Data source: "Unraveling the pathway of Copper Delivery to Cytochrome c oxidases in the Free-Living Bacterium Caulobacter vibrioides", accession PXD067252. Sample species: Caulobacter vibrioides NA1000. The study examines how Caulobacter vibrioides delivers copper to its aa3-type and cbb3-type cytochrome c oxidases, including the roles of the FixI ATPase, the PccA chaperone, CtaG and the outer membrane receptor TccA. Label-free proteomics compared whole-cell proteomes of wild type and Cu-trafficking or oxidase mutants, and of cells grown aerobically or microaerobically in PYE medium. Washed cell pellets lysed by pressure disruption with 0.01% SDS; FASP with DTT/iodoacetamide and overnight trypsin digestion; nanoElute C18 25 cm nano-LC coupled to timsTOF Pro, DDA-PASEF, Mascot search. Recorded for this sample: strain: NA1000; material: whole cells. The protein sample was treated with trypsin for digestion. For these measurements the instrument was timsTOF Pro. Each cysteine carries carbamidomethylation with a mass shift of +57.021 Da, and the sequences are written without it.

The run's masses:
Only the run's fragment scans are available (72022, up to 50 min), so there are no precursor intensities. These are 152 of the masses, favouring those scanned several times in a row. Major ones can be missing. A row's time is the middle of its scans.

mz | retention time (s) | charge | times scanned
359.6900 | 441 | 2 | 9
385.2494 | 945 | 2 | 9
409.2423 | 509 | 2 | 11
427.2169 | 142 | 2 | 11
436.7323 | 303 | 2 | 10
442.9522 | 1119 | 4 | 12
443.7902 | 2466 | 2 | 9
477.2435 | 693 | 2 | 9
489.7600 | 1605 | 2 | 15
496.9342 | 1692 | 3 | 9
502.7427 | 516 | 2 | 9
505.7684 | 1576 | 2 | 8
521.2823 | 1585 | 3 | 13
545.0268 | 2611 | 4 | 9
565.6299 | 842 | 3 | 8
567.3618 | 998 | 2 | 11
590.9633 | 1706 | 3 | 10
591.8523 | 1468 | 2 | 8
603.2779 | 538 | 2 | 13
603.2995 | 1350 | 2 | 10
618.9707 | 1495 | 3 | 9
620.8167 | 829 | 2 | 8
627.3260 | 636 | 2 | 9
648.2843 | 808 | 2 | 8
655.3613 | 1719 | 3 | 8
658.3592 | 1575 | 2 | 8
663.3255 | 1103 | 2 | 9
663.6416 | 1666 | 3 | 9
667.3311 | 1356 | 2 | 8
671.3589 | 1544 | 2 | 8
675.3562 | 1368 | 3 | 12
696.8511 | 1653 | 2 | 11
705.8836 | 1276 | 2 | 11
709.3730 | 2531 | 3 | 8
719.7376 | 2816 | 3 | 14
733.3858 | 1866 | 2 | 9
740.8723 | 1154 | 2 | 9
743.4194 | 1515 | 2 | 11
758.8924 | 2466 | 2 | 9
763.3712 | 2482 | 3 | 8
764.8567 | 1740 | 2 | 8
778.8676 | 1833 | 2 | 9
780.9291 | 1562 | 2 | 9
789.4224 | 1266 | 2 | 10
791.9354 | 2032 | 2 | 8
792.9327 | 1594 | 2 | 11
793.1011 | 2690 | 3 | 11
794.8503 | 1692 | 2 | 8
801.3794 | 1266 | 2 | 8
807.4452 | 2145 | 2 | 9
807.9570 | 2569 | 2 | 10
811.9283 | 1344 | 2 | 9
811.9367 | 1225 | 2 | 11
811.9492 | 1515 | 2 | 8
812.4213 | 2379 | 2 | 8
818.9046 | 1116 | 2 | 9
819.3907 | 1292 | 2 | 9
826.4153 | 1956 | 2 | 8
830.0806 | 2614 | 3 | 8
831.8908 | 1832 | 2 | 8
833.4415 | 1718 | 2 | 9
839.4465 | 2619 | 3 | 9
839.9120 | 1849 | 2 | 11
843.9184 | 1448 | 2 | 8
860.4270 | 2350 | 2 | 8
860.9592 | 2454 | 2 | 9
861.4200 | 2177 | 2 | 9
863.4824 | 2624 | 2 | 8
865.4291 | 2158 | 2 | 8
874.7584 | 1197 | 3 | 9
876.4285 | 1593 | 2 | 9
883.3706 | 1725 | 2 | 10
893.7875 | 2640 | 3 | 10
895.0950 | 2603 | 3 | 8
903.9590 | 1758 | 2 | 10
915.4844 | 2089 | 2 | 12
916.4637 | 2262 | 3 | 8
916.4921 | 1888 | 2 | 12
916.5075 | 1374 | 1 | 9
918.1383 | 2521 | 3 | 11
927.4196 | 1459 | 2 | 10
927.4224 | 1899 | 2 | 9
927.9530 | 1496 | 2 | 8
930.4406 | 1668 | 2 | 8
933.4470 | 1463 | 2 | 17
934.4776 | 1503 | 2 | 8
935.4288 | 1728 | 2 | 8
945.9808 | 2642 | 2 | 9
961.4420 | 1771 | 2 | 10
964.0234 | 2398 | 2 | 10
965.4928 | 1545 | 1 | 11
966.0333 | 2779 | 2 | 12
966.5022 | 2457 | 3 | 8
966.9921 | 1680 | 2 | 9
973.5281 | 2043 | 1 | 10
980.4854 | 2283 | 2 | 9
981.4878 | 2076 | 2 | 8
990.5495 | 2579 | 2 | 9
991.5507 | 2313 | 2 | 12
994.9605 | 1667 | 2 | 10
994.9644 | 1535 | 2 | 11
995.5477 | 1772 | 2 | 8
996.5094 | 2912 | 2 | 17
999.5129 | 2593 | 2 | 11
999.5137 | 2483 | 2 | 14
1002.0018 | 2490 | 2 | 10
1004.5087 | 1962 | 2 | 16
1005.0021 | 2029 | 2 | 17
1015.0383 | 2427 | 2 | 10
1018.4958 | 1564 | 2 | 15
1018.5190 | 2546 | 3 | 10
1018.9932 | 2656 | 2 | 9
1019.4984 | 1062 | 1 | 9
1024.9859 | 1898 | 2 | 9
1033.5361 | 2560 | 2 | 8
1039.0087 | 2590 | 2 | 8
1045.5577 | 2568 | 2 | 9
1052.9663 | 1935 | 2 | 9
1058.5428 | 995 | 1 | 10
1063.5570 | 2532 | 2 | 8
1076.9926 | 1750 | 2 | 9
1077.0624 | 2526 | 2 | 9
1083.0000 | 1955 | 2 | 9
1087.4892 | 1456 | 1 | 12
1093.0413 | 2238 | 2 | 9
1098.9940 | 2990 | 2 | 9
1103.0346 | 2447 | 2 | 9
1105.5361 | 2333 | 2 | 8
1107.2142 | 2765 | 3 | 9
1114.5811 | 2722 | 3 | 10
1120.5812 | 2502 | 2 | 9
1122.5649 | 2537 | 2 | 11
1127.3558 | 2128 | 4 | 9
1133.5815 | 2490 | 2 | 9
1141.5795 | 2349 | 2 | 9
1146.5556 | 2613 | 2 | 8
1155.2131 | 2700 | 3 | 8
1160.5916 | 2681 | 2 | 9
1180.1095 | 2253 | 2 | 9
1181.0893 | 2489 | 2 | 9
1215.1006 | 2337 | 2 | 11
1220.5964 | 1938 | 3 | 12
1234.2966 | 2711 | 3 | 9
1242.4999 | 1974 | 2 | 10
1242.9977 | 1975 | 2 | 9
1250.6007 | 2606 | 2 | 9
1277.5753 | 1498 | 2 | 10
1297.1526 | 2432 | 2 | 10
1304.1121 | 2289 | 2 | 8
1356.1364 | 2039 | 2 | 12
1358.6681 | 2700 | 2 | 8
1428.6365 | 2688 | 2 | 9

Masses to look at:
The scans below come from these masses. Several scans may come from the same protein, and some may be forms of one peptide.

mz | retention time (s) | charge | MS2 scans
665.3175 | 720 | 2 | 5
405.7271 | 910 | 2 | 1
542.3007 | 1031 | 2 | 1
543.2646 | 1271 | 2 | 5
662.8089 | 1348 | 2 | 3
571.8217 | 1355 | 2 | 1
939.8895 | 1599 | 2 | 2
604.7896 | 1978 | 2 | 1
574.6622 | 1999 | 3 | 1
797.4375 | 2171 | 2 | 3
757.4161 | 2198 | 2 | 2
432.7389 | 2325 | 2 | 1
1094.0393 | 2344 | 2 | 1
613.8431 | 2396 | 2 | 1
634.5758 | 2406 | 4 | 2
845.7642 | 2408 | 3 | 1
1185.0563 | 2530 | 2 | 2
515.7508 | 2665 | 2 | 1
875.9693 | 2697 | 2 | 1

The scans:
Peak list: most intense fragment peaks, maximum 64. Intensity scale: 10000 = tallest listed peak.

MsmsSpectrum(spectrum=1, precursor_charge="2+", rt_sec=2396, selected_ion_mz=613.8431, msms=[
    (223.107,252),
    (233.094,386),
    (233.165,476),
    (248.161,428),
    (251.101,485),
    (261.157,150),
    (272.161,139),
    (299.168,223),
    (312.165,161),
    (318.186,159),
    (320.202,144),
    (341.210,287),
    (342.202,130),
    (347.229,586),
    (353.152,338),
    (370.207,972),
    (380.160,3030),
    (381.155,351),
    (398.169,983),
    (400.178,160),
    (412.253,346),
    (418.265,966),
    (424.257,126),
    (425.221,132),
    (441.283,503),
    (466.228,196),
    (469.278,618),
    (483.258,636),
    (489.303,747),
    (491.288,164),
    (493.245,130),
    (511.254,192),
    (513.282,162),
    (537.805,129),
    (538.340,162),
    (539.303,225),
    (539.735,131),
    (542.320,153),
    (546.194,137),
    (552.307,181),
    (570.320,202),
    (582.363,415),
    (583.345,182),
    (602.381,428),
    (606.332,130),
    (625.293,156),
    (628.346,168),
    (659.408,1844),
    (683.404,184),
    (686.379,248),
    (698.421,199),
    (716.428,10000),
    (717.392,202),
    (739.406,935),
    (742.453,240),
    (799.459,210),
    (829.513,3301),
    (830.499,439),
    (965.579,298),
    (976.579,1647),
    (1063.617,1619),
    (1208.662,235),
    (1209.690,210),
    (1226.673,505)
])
Candidate: YSFIGGLAAVTK
ID confidence: high
From: Acyl-[acyl-carrier-protein]--UDP-N-acetylglucosamine O-acyltransferase (lpxA, B8GWR1)
Fragment matches:
m/z 223.11: a2
m/z 233.09: b2-H2O
m/z 233.17: FI-CO internal
m/z 248.16: y2
m/z 251.10: b2
m/z 261.16: FI internal
m/z 272.16: AVT internal
m/z 299.17: GGLA internal
m/z 347.23: y3
m/z 380.16: b3-H2O
m/z 398.17: b3
m/z 418.27: y4
m/z 483.26: a4
m/z 489.30: y5
m/z 493.25: b4-H2O
m/z 511.25: b4
m/z 602.38: y6
m/z 625.29: b6
m/z 659.41: y7
m/z 698.42: y8-H2O
m/z 716.43: y8
m/z 829.51: y9
m/z 976.58: y10
m/z 1063.62: y11
m/z 1226.67: precursor

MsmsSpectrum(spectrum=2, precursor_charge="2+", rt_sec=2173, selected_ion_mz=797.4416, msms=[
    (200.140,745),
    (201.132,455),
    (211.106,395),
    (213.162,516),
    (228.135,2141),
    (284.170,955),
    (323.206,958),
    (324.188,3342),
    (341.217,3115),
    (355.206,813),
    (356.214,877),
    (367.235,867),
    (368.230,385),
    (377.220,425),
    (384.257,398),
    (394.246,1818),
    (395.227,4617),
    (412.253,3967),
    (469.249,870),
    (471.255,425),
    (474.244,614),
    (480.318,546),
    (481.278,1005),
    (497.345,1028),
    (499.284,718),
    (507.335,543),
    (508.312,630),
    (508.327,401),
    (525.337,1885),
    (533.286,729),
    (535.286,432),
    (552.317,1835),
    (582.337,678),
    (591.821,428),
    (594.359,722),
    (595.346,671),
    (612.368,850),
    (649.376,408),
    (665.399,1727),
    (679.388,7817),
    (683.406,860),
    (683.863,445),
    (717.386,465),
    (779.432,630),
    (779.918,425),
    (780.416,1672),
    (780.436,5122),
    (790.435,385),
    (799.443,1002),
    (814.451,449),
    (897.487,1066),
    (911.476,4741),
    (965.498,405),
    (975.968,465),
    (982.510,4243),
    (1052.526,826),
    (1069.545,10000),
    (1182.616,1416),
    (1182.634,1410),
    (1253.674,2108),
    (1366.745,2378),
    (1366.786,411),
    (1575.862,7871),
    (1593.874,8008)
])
Candidate: QVLALSAMTPINAHK
ID confidence: high
From: Ring hydroxylating diooxygenase (CCNA_00774, A0A0H3C7S2)
Fragment matches:
m/z 200.14: a2
m/z 211.11: b2-NH3
m/z 213.16: VL internal
m/z 228.14: b2
m/z 284.17: y2
m/z 323.21: b3-H2O
m/z 324.19: b3-NH3
m/z 341.22: b3
m/z 355.21: y3
m/z 394.25: b4-H2O
m/z 395.23: b4-NH3
m/z 412.25: b4
m/z 469.25: y4
m/z 497.35: a5
m/z 507.34: b5-H2O
m/z 508.31: b5-NH3
m/z 525.34: b5
m/z 533.29: PINAH internal
m/z 535.29: y10++
m/z 582.34: y5
m/z 591.82: y11++
m/z 594.36: b6-H2O
m/z 595.35: b6-NH3
m/z 612.37: b6
m/z 665.40: b7-H2O
m/z 679.39: y6
m/z 683.41: b7
m/z 780.44: y7
m/z 814.45: b8
m/z 897.49: b9-H2O
m/z 911.48: y8
m/z 965.50: y9-NH3
m/z 982.51: y9
m/z 1052.53: y10-NH3
m/z 1069.55: y10
m/z 1182.63: y11
m/z 1253.67: y12
m/z 1366.75: y13
m/z 1593.87: precursor

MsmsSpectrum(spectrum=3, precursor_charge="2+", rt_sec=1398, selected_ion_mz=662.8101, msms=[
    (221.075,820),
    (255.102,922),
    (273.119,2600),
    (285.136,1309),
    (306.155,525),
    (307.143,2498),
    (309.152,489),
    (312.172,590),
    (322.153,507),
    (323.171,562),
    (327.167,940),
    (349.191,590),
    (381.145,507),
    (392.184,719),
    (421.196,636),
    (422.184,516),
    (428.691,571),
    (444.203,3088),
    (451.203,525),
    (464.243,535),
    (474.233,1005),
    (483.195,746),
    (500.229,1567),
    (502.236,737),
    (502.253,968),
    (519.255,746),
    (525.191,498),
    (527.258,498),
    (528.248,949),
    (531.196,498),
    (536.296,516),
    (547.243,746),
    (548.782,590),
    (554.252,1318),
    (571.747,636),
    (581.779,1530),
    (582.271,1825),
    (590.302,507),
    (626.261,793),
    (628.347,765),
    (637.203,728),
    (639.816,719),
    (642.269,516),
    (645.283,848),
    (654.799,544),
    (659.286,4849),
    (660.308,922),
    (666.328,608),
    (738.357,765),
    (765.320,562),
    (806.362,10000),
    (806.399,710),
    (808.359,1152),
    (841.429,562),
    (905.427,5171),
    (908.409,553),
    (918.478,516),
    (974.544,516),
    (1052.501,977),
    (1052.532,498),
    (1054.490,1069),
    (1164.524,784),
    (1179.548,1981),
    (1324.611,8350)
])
Candidate: GSQFVFSQHCK
ID confidence: high
From: Carboxymuconolactone decarboxylase family protein (CCNA_03192, A0A0H3CCL5)
Fragment matches:
m/z 273.12: b3
m/z 307.14: y2
m/z 444.20: y3
m/z 500.23: FSQH internal
m/z 502.24: b5-NH3
m/z 519.26: b5
m/z 554.25: y4-H2O
m/z 581.78: y9-H2O++
m/z 582.27: y9-NH3++
m/z 642.27: y5-NH3
m/z 659.29: y5
m/z 666.33: b6
m/z 806.36: y6
m/z 905.43: y7
m/z 1052.50: y8
m/z 1324.61: precursor

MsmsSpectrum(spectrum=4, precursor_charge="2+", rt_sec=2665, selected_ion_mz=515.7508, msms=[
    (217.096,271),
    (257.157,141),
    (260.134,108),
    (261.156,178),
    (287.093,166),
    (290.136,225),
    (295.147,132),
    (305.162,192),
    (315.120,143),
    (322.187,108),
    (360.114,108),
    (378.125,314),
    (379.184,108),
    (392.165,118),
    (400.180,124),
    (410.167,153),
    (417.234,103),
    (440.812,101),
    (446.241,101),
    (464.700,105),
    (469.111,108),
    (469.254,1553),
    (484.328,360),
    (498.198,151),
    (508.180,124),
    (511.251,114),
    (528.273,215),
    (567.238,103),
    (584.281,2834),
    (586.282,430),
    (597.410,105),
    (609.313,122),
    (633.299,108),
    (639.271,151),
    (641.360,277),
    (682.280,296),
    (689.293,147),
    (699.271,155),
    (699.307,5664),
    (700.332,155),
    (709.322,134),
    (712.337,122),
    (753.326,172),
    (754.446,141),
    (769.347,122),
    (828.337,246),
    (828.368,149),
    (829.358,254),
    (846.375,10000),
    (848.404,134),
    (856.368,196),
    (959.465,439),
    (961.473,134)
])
Candidate: ALFDDFFR
ID confidence: high
From: HAD family hydrolase (CCNA_02548, A0A0H3CA24)
Fragment matches:
m/z 261.16: LF internal
m/z 305.16: y2-NH3
m/z 322.19: y2
m/z 410.17: DFF internal
m/z 469.25: y3
m/z 584.28: y4
m/z 682.28: y5-NH3
m/z 699.31: y5
m/z 709.32: b6
m/z 828.37: y6-H2O
m/z 846.38: y6
m/z 959.47: y7

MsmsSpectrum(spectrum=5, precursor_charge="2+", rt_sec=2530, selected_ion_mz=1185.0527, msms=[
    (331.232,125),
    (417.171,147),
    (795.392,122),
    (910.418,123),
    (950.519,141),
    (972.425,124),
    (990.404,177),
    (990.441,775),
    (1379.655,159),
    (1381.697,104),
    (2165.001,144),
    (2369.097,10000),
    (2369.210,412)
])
Candidate: FGPDGACTAIPSLTADSDFDIAK
ID confidence: fairly high
From: Ring hydroxylating diooxygenase (CCNA_00774, A0A0H3C7S2)
Fragment matches:
m/z 331.23: y3
m/z 417.17: b4
m/z 795.39: y7
m/z 910.42: y8
m/z 972.43: b10-H2O
m/z 990.44: b10
m/z 1379.66: y13
m/z 2165.00: y21
m/z 2369.10: precursor

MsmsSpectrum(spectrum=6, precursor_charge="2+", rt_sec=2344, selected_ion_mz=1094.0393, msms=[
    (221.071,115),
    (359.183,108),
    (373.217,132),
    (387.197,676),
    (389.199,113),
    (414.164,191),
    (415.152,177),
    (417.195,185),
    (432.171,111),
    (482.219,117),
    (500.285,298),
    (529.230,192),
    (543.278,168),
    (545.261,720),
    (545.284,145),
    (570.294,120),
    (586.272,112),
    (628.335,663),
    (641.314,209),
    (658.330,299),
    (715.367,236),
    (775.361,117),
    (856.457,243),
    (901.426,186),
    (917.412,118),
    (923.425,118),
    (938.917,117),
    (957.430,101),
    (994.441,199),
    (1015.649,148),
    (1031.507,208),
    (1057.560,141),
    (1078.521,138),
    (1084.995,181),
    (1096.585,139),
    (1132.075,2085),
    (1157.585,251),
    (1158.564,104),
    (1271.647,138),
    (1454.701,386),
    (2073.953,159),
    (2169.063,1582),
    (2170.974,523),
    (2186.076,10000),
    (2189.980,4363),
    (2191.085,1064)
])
Candidate: QSSEIIGDSITAEDIGALPDR
ID confidence: high
From: TonB-dependent receptor (CCNA_02895, A0A0H3CBQ7)
Fragment matches:
m/z 387.20: y3
m/z 414.16: b4-H2O
m/z 415.15: b4-NH3
m/z 432.17: b4
m/z 500.29: y4
m/z 545.26: b5
m/z 570.29: y11-H2O++
m/z 628.34: y6
m/z 641.31: b6-NH3
m/z 658.33: b6
m/z 715.37: b7
m/z 856.46: y8
m/z 917.41: b9
m/z 1157.59: y11
m/z 1454.70: y14-H2O

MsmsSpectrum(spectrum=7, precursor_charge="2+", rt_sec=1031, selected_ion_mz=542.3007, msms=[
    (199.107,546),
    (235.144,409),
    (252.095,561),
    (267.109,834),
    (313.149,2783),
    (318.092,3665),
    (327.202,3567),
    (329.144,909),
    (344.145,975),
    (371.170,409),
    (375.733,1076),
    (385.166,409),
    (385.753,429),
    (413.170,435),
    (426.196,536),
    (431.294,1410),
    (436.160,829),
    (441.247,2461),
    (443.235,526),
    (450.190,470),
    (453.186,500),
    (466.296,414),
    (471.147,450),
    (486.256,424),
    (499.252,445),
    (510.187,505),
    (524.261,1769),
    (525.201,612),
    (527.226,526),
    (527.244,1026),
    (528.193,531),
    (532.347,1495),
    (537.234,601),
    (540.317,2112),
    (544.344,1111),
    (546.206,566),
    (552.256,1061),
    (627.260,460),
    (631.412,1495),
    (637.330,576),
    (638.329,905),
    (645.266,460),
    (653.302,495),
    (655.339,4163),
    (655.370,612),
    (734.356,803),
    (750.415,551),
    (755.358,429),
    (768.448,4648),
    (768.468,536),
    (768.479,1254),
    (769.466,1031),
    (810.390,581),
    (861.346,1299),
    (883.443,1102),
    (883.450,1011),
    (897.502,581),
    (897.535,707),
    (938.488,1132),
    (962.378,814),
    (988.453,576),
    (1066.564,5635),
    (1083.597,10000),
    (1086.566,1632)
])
Candidate: WEHVTVGKK
ID confidence: fairly high
From: Ring hydroxylating diooxygenase (CCNA_00774, A0A0H3C7S2)
Fragment matches:
m/z 375.73: y7-H2O++
m/z 431.29: y4
m/z 453.19: b3
m/z 524.26: a4
m/z 532.35: y5
m/z 552.26: b4
m/z 631.41: y6
m/z 653.30: b5
m/z 734.36: b6-H2O
m/z 768.47: y7
m/z 897.50: y8
m/z 1083.60: precursor

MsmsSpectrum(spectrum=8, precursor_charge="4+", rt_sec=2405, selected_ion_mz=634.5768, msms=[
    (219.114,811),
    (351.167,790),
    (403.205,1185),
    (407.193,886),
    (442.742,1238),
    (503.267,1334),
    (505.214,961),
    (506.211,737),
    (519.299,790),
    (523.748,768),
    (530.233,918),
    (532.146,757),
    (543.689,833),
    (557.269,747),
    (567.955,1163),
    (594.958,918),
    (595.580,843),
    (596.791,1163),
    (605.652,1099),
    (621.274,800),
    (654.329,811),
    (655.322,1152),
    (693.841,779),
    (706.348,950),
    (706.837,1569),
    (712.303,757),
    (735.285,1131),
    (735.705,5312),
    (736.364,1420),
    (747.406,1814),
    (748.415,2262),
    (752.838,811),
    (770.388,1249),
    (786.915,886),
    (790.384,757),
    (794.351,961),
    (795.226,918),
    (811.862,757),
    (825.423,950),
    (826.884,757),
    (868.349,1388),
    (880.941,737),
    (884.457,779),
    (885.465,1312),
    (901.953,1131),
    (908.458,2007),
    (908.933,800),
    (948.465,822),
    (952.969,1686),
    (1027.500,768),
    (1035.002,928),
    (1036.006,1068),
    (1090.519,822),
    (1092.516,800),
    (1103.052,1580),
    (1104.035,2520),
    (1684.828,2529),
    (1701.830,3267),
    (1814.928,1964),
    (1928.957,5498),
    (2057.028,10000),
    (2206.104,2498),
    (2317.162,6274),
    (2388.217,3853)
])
Candidate: FALFQNIYRPGESQHLDMIAGK
ID confidence: fairly high
From: HAD family hydrolase (CCNA_02548, A0A0H3CA24)
Fragment matches:
m/z 219.11: b2
m/z 442.74: y8++
m/z 519.30: y5
m/z 567.96: y15+++
m/z 605.65: y16+++
m/z 747.41: y7
m/z 884.46: y8
m/z 1684.83: y15-NH3
m/z 1701.83: y15
m/z 1814.93: y16
m/z 1928.96: y17
m/z 2057.03: y18
m/z 2317.16: y20
m/z 2388.22: y21

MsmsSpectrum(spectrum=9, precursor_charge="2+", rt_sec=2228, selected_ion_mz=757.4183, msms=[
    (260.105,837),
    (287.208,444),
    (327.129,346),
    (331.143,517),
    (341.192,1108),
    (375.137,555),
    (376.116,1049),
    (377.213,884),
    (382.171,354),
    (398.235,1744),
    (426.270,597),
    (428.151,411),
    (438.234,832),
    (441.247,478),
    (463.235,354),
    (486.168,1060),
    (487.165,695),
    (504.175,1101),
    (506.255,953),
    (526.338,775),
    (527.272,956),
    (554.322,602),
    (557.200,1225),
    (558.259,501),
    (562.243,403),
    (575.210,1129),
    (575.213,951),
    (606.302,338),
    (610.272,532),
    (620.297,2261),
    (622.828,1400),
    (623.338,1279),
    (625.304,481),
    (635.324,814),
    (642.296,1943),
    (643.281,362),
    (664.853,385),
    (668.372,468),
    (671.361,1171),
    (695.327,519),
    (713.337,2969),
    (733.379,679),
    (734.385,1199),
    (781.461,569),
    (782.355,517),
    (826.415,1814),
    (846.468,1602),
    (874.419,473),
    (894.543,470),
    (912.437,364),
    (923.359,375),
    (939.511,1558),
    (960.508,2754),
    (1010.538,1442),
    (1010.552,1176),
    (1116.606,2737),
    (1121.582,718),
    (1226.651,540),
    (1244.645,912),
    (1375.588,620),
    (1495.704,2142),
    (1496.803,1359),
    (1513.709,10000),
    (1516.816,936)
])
Candidate: IGVQGVNLLNETTR
ID confidence: high
From: TonB-dependent receptor (CCNA_02895, A0A0H3CBQ7)
Fragment matches:
m/z 377.21: y3
m/z 398.24: b4
m/z 438.23: b5-NH3
m/z 506.26: y4
m/z 554.32: b6
m/z 620.30: y5
m/z 622.83: y11++
m/z 668.37: b7
m/z 733.38: y6
m/z 781.46: b8
m/z 846.47: y7
m/z 894.54: b9
m/z 960.51: y8
m/z 1116.61: y10
m/z 1226.65: y11-H2O
m/z 1244.65: y11
Apparently also in the isolation window: EDMQALIADWHGK, 2+, precursor 757.36. Ions: y3 341.19, b3 376.12, b4 504.18, y4 527.27, b5 575.21, y5 642.30, y6 713.34, y7 826.42, y9 1010.54

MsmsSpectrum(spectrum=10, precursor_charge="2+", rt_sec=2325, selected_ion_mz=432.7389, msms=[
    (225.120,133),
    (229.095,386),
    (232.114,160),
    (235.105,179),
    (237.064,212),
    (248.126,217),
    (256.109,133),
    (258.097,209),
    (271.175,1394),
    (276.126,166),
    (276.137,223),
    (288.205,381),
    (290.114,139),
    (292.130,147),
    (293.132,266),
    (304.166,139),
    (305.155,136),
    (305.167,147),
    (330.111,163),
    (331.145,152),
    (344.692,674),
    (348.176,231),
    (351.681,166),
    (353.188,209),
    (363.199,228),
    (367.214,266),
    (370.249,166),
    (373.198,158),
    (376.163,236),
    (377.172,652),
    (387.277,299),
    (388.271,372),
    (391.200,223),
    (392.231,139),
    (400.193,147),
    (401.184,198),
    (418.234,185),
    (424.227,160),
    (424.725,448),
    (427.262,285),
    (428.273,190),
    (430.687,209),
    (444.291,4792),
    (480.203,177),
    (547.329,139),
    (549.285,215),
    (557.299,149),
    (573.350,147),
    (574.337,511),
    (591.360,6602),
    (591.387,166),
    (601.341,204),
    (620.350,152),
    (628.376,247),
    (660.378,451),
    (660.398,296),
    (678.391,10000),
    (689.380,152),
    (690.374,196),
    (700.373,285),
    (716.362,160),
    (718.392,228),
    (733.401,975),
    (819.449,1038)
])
Candidate: WSFGVLR
ID confidence: high
From: Protein CicA (cicA, B8GX15)
Fragment matches:
m/z 256.11: b2-H2O
m/z 271.18: y2-NH3
m/z 288.21: y2
m/z 292.13: SFG internal
m/z 304.17: FGV internal
m/z 370.25: y3-NH3
m/z 387.28: y3
m/z 391.20: SFGV internal
m/z 424.23: precursor-NH3++
m/z 427.26: y4-NH3
m/z 444.29: y4
m/z 574.34: y5-NH3
m/z 591.36: y5
m/z 660.38: y6-H2O
m/z 678.39: y6
m/z 690.37: b6

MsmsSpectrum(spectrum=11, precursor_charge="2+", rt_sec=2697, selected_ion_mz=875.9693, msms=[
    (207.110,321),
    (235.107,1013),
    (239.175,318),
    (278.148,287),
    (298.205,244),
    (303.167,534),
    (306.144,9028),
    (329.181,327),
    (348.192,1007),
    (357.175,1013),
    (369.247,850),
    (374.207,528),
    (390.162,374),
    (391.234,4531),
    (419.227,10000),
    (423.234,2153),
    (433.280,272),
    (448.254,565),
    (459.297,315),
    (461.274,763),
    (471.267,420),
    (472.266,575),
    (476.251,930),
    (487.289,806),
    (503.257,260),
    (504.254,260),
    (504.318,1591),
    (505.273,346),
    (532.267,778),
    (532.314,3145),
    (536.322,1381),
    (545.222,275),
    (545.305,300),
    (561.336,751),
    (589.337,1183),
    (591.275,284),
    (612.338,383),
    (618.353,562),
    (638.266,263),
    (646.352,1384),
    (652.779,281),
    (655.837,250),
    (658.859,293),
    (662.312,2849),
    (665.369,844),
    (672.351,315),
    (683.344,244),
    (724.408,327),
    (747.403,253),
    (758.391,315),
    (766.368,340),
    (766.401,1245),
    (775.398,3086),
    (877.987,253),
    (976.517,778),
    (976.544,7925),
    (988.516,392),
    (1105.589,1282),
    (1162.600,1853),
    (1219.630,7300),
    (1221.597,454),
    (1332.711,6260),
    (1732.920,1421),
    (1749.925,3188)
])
Candidate: AYAILGGEPLTEITFR
ID confidence: high
From: Ring hydroxylating diooxygenase (CCNA_00774, A0A0H3C7S2)
Fragment matches:
m/z 207.11: a2
m/z 235.11: b2
m/z 278.15: a3
m/z 306.14: b3
m/z 348.19: YAI internal
m/z 357.18: LGGE internal
m/z 391.23: a4
m/z 419.23: b4
m/z 423.23: y3
m/z 461.27: YAIL internal
m/z 504.32: a5
m/z 532.31: b5
m/z 536.32: y4
m/z 561.34: a6
m/z 589.34: b6
m/z 646.35: b7
m/z 665.37: y5
m/z 747.40: a8
m/z 766.40: y6
m/z 775.40: b8
m/z 976.54: y8
m/z 1105.59: y9
m/z 1162.60: y10
m/z 1219.63: y11
m/z 1332.71: y12

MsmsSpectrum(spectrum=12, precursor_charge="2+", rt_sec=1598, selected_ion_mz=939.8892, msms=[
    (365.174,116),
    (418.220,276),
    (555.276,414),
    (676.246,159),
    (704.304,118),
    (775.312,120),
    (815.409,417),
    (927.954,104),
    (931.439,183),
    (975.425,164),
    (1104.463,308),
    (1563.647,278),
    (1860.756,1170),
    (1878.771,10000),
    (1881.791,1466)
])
Candidate: EADGTDSVECPYHGWR
ID confidence: fairly high
From: Ring hydroxylating diooxygenase (CCNA_00774, A0A0H3C7S2)
Fragment matches:
m/z 418.22: y3
m/z 555.28: y4
m/z 676.25: b7
m/z 775.31: b8
m/z 815.41: y6
m/z 975.43: y7
m/z 1104.46: y8
m/z 1563.65: y13
m/z 1878.77: precursor

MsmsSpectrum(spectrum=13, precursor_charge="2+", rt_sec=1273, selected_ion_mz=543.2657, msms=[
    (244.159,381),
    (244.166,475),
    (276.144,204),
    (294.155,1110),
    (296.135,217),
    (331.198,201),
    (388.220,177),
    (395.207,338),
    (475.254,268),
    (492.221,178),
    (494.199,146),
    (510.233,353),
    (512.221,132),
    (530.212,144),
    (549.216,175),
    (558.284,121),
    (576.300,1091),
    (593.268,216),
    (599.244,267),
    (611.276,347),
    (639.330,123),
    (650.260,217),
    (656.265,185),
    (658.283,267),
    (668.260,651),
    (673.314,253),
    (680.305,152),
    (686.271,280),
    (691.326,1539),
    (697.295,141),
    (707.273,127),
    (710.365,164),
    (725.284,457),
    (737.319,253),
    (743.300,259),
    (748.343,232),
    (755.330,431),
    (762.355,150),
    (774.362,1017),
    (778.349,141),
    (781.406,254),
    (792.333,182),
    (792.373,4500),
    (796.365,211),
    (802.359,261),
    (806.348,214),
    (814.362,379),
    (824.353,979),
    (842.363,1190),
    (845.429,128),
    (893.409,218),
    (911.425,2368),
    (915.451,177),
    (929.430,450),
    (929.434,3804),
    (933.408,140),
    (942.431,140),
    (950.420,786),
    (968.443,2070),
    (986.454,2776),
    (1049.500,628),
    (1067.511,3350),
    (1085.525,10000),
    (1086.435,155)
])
Candidate: no confident match

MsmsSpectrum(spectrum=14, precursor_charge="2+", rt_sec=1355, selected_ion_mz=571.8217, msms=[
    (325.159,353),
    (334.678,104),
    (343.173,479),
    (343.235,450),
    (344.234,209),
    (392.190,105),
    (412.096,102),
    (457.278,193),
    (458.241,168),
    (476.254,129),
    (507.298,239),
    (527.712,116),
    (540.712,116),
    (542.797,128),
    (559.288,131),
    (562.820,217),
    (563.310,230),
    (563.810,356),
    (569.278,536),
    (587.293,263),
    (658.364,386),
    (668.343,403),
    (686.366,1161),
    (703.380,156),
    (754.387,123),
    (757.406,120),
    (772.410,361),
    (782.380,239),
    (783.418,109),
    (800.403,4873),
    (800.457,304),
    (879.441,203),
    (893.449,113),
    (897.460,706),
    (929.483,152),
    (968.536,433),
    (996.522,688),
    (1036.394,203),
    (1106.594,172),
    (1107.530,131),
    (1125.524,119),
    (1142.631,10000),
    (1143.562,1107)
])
Candidate: EGRPFVNPVK
ID confidence: high
From: Ring hydroxylating diooxygenase (CCNA_00774, A0A0H3C7S2)
Fragment matches:
m/z 325.16: b3-H2O
m/z 334.68: b6-H2O++
m/z 343.17: b3
m/z 343.24: y3
m/z 392.19: b7-NH3++
m/z 457.28: y4
m/z 458.24: PFVN internal
m/z 507.30: y9++
m/z 562.82: precursor-H2O++
m/z 563.31: precursor-NH3++
m/z 569.28: b5-H2O
m/z 587.29: b5
m/z 658.36: a6
m/z 668.34: b6-H2O
m/z 686.37: b6
m/z 772.41: a7
m/z 800.40: b7
m/z 800.46: y7
m/z 879.44: b8-H2O
m/z 897.46: b8
m/z 968.54: a9
m/z 996.52: b9
m/z 1142.63: precursor

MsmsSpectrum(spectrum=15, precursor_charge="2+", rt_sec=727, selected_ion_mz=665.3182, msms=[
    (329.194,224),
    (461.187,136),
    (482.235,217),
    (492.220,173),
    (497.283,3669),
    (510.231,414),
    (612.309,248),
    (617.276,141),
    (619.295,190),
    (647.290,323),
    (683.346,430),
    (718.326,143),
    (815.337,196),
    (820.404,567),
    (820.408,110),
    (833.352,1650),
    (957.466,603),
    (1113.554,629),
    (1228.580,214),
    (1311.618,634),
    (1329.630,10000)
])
Candidate: not identified
Part of the spectrum fits: TNGVHHADPAPGR, 2+, precursor 664.82. Ions: y3 329.19, y5 497.28, y6 612.31, y7 683.35, y8 820.40, y9 957.47, y11 1113.55

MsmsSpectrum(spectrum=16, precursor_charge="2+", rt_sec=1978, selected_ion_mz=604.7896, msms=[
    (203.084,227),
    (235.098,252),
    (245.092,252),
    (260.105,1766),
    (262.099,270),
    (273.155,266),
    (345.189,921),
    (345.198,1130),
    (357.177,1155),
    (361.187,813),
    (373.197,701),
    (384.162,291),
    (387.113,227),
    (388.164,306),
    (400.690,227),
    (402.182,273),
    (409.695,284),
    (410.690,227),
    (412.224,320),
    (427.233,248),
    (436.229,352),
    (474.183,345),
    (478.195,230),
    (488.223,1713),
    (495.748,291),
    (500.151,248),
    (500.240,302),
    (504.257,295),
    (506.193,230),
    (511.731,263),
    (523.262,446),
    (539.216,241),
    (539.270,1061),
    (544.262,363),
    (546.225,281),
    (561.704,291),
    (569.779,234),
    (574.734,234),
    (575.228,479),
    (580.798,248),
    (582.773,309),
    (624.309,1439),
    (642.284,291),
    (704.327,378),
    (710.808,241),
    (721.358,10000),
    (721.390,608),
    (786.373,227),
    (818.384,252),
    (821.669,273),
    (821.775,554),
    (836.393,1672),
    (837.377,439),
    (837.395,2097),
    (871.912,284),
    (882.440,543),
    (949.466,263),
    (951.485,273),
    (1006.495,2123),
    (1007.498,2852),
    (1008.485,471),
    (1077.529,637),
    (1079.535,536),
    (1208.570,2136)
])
Candidate: MAGLDPTSFNR
ID confidence: high
From: LexA-related transcriptional repressor (CCNA_00080, A0A0H3C567)
Fragment matches:
m/z 203.08: b2
m/z 260.11: b3
m/z 345.20: a4
m/z 357.18: AGLD internal
m/z 361.19: y6++
m/z 373.20: b4
m/z 409.70: y7-H2O++
m/z 436.23: y3
m/z 488.22: b5
m/z 523.26: y4
m/z 539.27: y10++
m/z 624.31: y5
m/z 704.33: y6-NH3
m/z 721.36: y6
m/z 818.38: y7-H2O
m/z 836.39: y7
m/z 949.47: y8
m/z 1006.50: y9
m/z 1077.53: y10
m/z 1208.57: precursor

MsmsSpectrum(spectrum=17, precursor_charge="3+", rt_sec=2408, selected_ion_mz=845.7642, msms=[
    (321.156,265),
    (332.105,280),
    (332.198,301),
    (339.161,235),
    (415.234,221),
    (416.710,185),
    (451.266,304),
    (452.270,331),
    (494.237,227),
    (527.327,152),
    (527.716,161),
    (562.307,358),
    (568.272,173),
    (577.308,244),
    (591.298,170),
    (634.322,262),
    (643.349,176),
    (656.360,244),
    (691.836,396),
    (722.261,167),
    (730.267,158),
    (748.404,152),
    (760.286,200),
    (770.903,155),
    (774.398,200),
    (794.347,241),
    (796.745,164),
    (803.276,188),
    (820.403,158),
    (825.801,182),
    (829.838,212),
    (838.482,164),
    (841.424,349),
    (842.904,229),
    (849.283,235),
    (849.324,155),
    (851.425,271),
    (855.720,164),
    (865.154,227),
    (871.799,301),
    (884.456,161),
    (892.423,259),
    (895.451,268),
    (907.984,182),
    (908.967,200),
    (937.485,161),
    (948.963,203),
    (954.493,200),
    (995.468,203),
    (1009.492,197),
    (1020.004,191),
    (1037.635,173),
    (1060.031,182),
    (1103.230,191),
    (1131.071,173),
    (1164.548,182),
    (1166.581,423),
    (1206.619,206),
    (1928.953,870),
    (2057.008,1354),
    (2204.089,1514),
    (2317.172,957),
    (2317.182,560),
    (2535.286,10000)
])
The same neutral mass as scan 8, at another charge and at about the same time. The peaks in common include that scan's y8, y17, y18 and y20.
Candidate: FALFQNIYRPGESQHLDMIAGK
ID confidence: fairly high
From: HAD family hydrolase (CCNA_02548, A0A0H3CA24)
Fragment matches:
m/z 332.20: b3
m/z 494.24: QHLD internal
m/z 577.31: b9++
m/z 634.32: y6
m/z 691.84: y13++
m/z 796.75: y21+++
m/z 842.90: y15-NH3++
m/z 851.43: y15++
m/z 884.46: y8
m/z 1020.00: y18-H2O++
m/z 1131.07: b19++
m/z 1166.58: b20++
m/z 1928.95: y17
m/z 2057.01: y18
m/z 2204.09: y19
m/z 2317.17: y20
m/z 2535.29: precursor

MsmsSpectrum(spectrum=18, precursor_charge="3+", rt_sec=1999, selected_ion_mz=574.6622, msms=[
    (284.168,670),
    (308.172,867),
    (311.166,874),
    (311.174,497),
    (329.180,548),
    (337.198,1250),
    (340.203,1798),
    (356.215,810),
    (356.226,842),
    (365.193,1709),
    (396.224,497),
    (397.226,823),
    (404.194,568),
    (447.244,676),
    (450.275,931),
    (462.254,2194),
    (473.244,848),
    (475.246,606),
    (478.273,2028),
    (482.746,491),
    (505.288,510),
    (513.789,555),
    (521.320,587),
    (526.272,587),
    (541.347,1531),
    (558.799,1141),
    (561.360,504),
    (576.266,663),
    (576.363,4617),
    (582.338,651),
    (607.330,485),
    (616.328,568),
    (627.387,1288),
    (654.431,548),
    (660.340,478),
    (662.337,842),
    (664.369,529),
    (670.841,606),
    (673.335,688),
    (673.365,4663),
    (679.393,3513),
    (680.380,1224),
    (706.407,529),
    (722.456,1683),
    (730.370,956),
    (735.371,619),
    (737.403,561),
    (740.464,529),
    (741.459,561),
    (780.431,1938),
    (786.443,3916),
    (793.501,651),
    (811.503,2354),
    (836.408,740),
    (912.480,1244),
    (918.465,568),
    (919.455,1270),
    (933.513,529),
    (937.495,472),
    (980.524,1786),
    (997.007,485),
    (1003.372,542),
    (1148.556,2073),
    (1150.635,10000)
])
Against scan 2, the neutral mass is about 128.10 Da heavier. Shared peaks include scan 2's y2, y5, y6 and y7. Moved by the same mass: that scan's b2 to 356.23 (b3 here), b6 to 740.46 (b7 here), b7 to 811.50 (b8 here).
Candidate: KQVLALSAMTPINAHK
ID confidence: fairly high
From: Ring hydroxylating diooxygenase (CCNA_00774, A0A0H3C7S2)
Fragment matches:
m/z 284.17: y2
m/z 337.20: y3-H2O
m/z 340.20: y6++
m/z 356.23: b3
m/z 396.22: PINA internal
m/z 447.24: y8-H2O++
m/z 482.75: y9-H2O++
m/z 513.79: b10-NH3++
m/z 526.27: y10-H2O++
m/z 582.34: y5
m/z 679.39: y6
m/z 722.46: b7-H2O
m/z 740.46: b7
m/z 780.43: y7
m/z 793.50: b8-H2O
m/z 811.50: b8

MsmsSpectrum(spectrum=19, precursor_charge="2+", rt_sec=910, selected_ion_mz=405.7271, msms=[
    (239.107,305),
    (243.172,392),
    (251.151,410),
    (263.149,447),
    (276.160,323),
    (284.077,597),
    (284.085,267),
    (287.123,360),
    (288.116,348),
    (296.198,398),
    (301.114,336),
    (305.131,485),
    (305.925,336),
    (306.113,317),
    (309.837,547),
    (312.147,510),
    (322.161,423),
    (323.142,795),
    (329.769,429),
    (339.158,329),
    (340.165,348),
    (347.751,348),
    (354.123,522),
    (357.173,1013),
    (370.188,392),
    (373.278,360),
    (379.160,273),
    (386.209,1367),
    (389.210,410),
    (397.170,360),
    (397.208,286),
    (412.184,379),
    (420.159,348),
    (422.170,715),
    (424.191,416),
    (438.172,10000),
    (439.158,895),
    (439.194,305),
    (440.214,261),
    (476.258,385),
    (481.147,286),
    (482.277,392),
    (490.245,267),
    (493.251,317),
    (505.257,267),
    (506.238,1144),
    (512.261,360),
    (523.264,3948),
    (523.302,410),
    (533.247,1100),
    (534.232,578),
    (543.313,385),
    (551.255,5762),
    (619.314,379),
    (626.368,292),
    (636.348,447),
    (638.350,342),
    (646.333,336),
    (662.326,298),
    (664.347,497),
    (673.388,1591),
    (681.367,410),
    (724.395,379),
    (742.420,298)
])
Candidate: HGQDLIK
ID confidence: high
From: AsnC-family transcriptional regulator (CCNA_03270, A0A0H3CEG3)
Fragment matches:
m/z 243.17: y2-NH3
m/z 301.11: GQD internal
m/z 305.13: b3-H2O
m/z 323.14: b3
m/z 357.17: QDL internal
m/z 373.28: y3
m/z 397.21: precursor-NH3++
m/z 420.16: b4-H2O
m/z 438.17: b4
m/z 523.26: a5
m/z 533.25: b5-H2O
m/z 534.23: b5-NH3
m/z 551.26: b5
m/z 636.35: a6
m/z 646.33: b6-H2O
m/z 664.35: b6
m/z 673.39: y6

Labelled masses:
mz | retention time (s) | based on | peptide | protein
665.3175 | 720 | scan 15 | no label | -
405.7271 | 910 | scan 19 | HGQDLIK | AsnC-family transcriptional regulator (A0A0H3CEG3)
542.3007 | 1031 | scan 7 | WEHVTVGKK | Ring hydroxylating diooxygenase (A0A0H3C7S2)
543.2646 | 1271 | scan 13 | no label | -
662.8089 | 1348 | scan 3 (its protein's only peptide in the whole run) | GSQFVFSQHCK | Carboxymuconolactone decarboxylase family protein (A0A0H3CCL5) (rests on one peptide)
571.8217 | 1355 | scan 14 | EGRPFVNPVK | Ring hydroxylating diooxygenase (A0A0H3C7S2)
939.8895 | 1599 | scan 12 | EADGTDSVECPYHGWR | Ring hydroxylating diooxygenase (A0A0H3C7S2)
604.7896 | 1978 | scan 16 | MAGLDPTSFNR | LexA-related transcriptional repressor (A0A0H3C567)
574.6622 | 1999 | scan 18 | KQVLALSAMTPINAHK | Ring hydroxylating diooxygenase (A0A0H3C7S2)
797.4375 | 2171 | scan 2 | QVLALSAMTPINAHK | Ring hydroxylating diooxygenase (A0A0H3C7S2)
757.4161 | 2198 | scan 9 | IGVQGVNLLNETTR | TonB-dependent receptor (A0A0H3CBQ7)
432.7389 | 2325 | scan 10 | WSFGVLR | cicA
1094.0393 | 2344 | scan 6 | QSSEIIGDSITAEDIGALPDR | TonB-dependent receptor (A0A0H3CBQ7)
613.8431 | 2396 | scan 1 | YSFIGGLAAVTK | lpxA
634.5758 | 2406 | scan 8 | FALFQNIYRPGESQHLDMIAGK | HAD family hydrolase (A0A0H3CA24)
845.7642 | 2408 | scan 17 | FALFQNIYRPGESQHLDMIAGK | HAD family hydrolase (A0A0H3CA24)
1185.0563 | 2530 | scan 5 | FGPDGACTAIPSLTADSDFDIAK | Ring hydroxylating diooxygenase (A0A0H3C7S2)
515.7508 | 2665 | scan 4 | ALFDDFFR | HAD family hydrolase (A0A0H3CA24)
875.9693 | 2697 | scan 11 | AYAILGGEPLTEITFR | Ring hydroxylating diooxygenase (A0A0H3C7S2)

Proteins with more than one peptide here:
- Scans 2, 5, 7, 11, 12, 14 and 18: 7 peptides of Ring hydroxylating diooxygenase (CCNA_00774, A0A0H3C7S2). These scans cover residues 84-122, 233-248, 254-277 and 352-361 of its 369 residues.
- Scans 4, 8 and 17: 2 peptides of HAD family hydrolase (CCNA_02548, A0A0H3CA24). These scans cover residues 51-80 of its 215 residues.
- Scans 6 and 9: 2 peptides of TonB-dependent receptor (CCNA_02895, A0A0H3CBQ7). These scans cover residues 70-90 and 1029-1042 of its 1073 residues.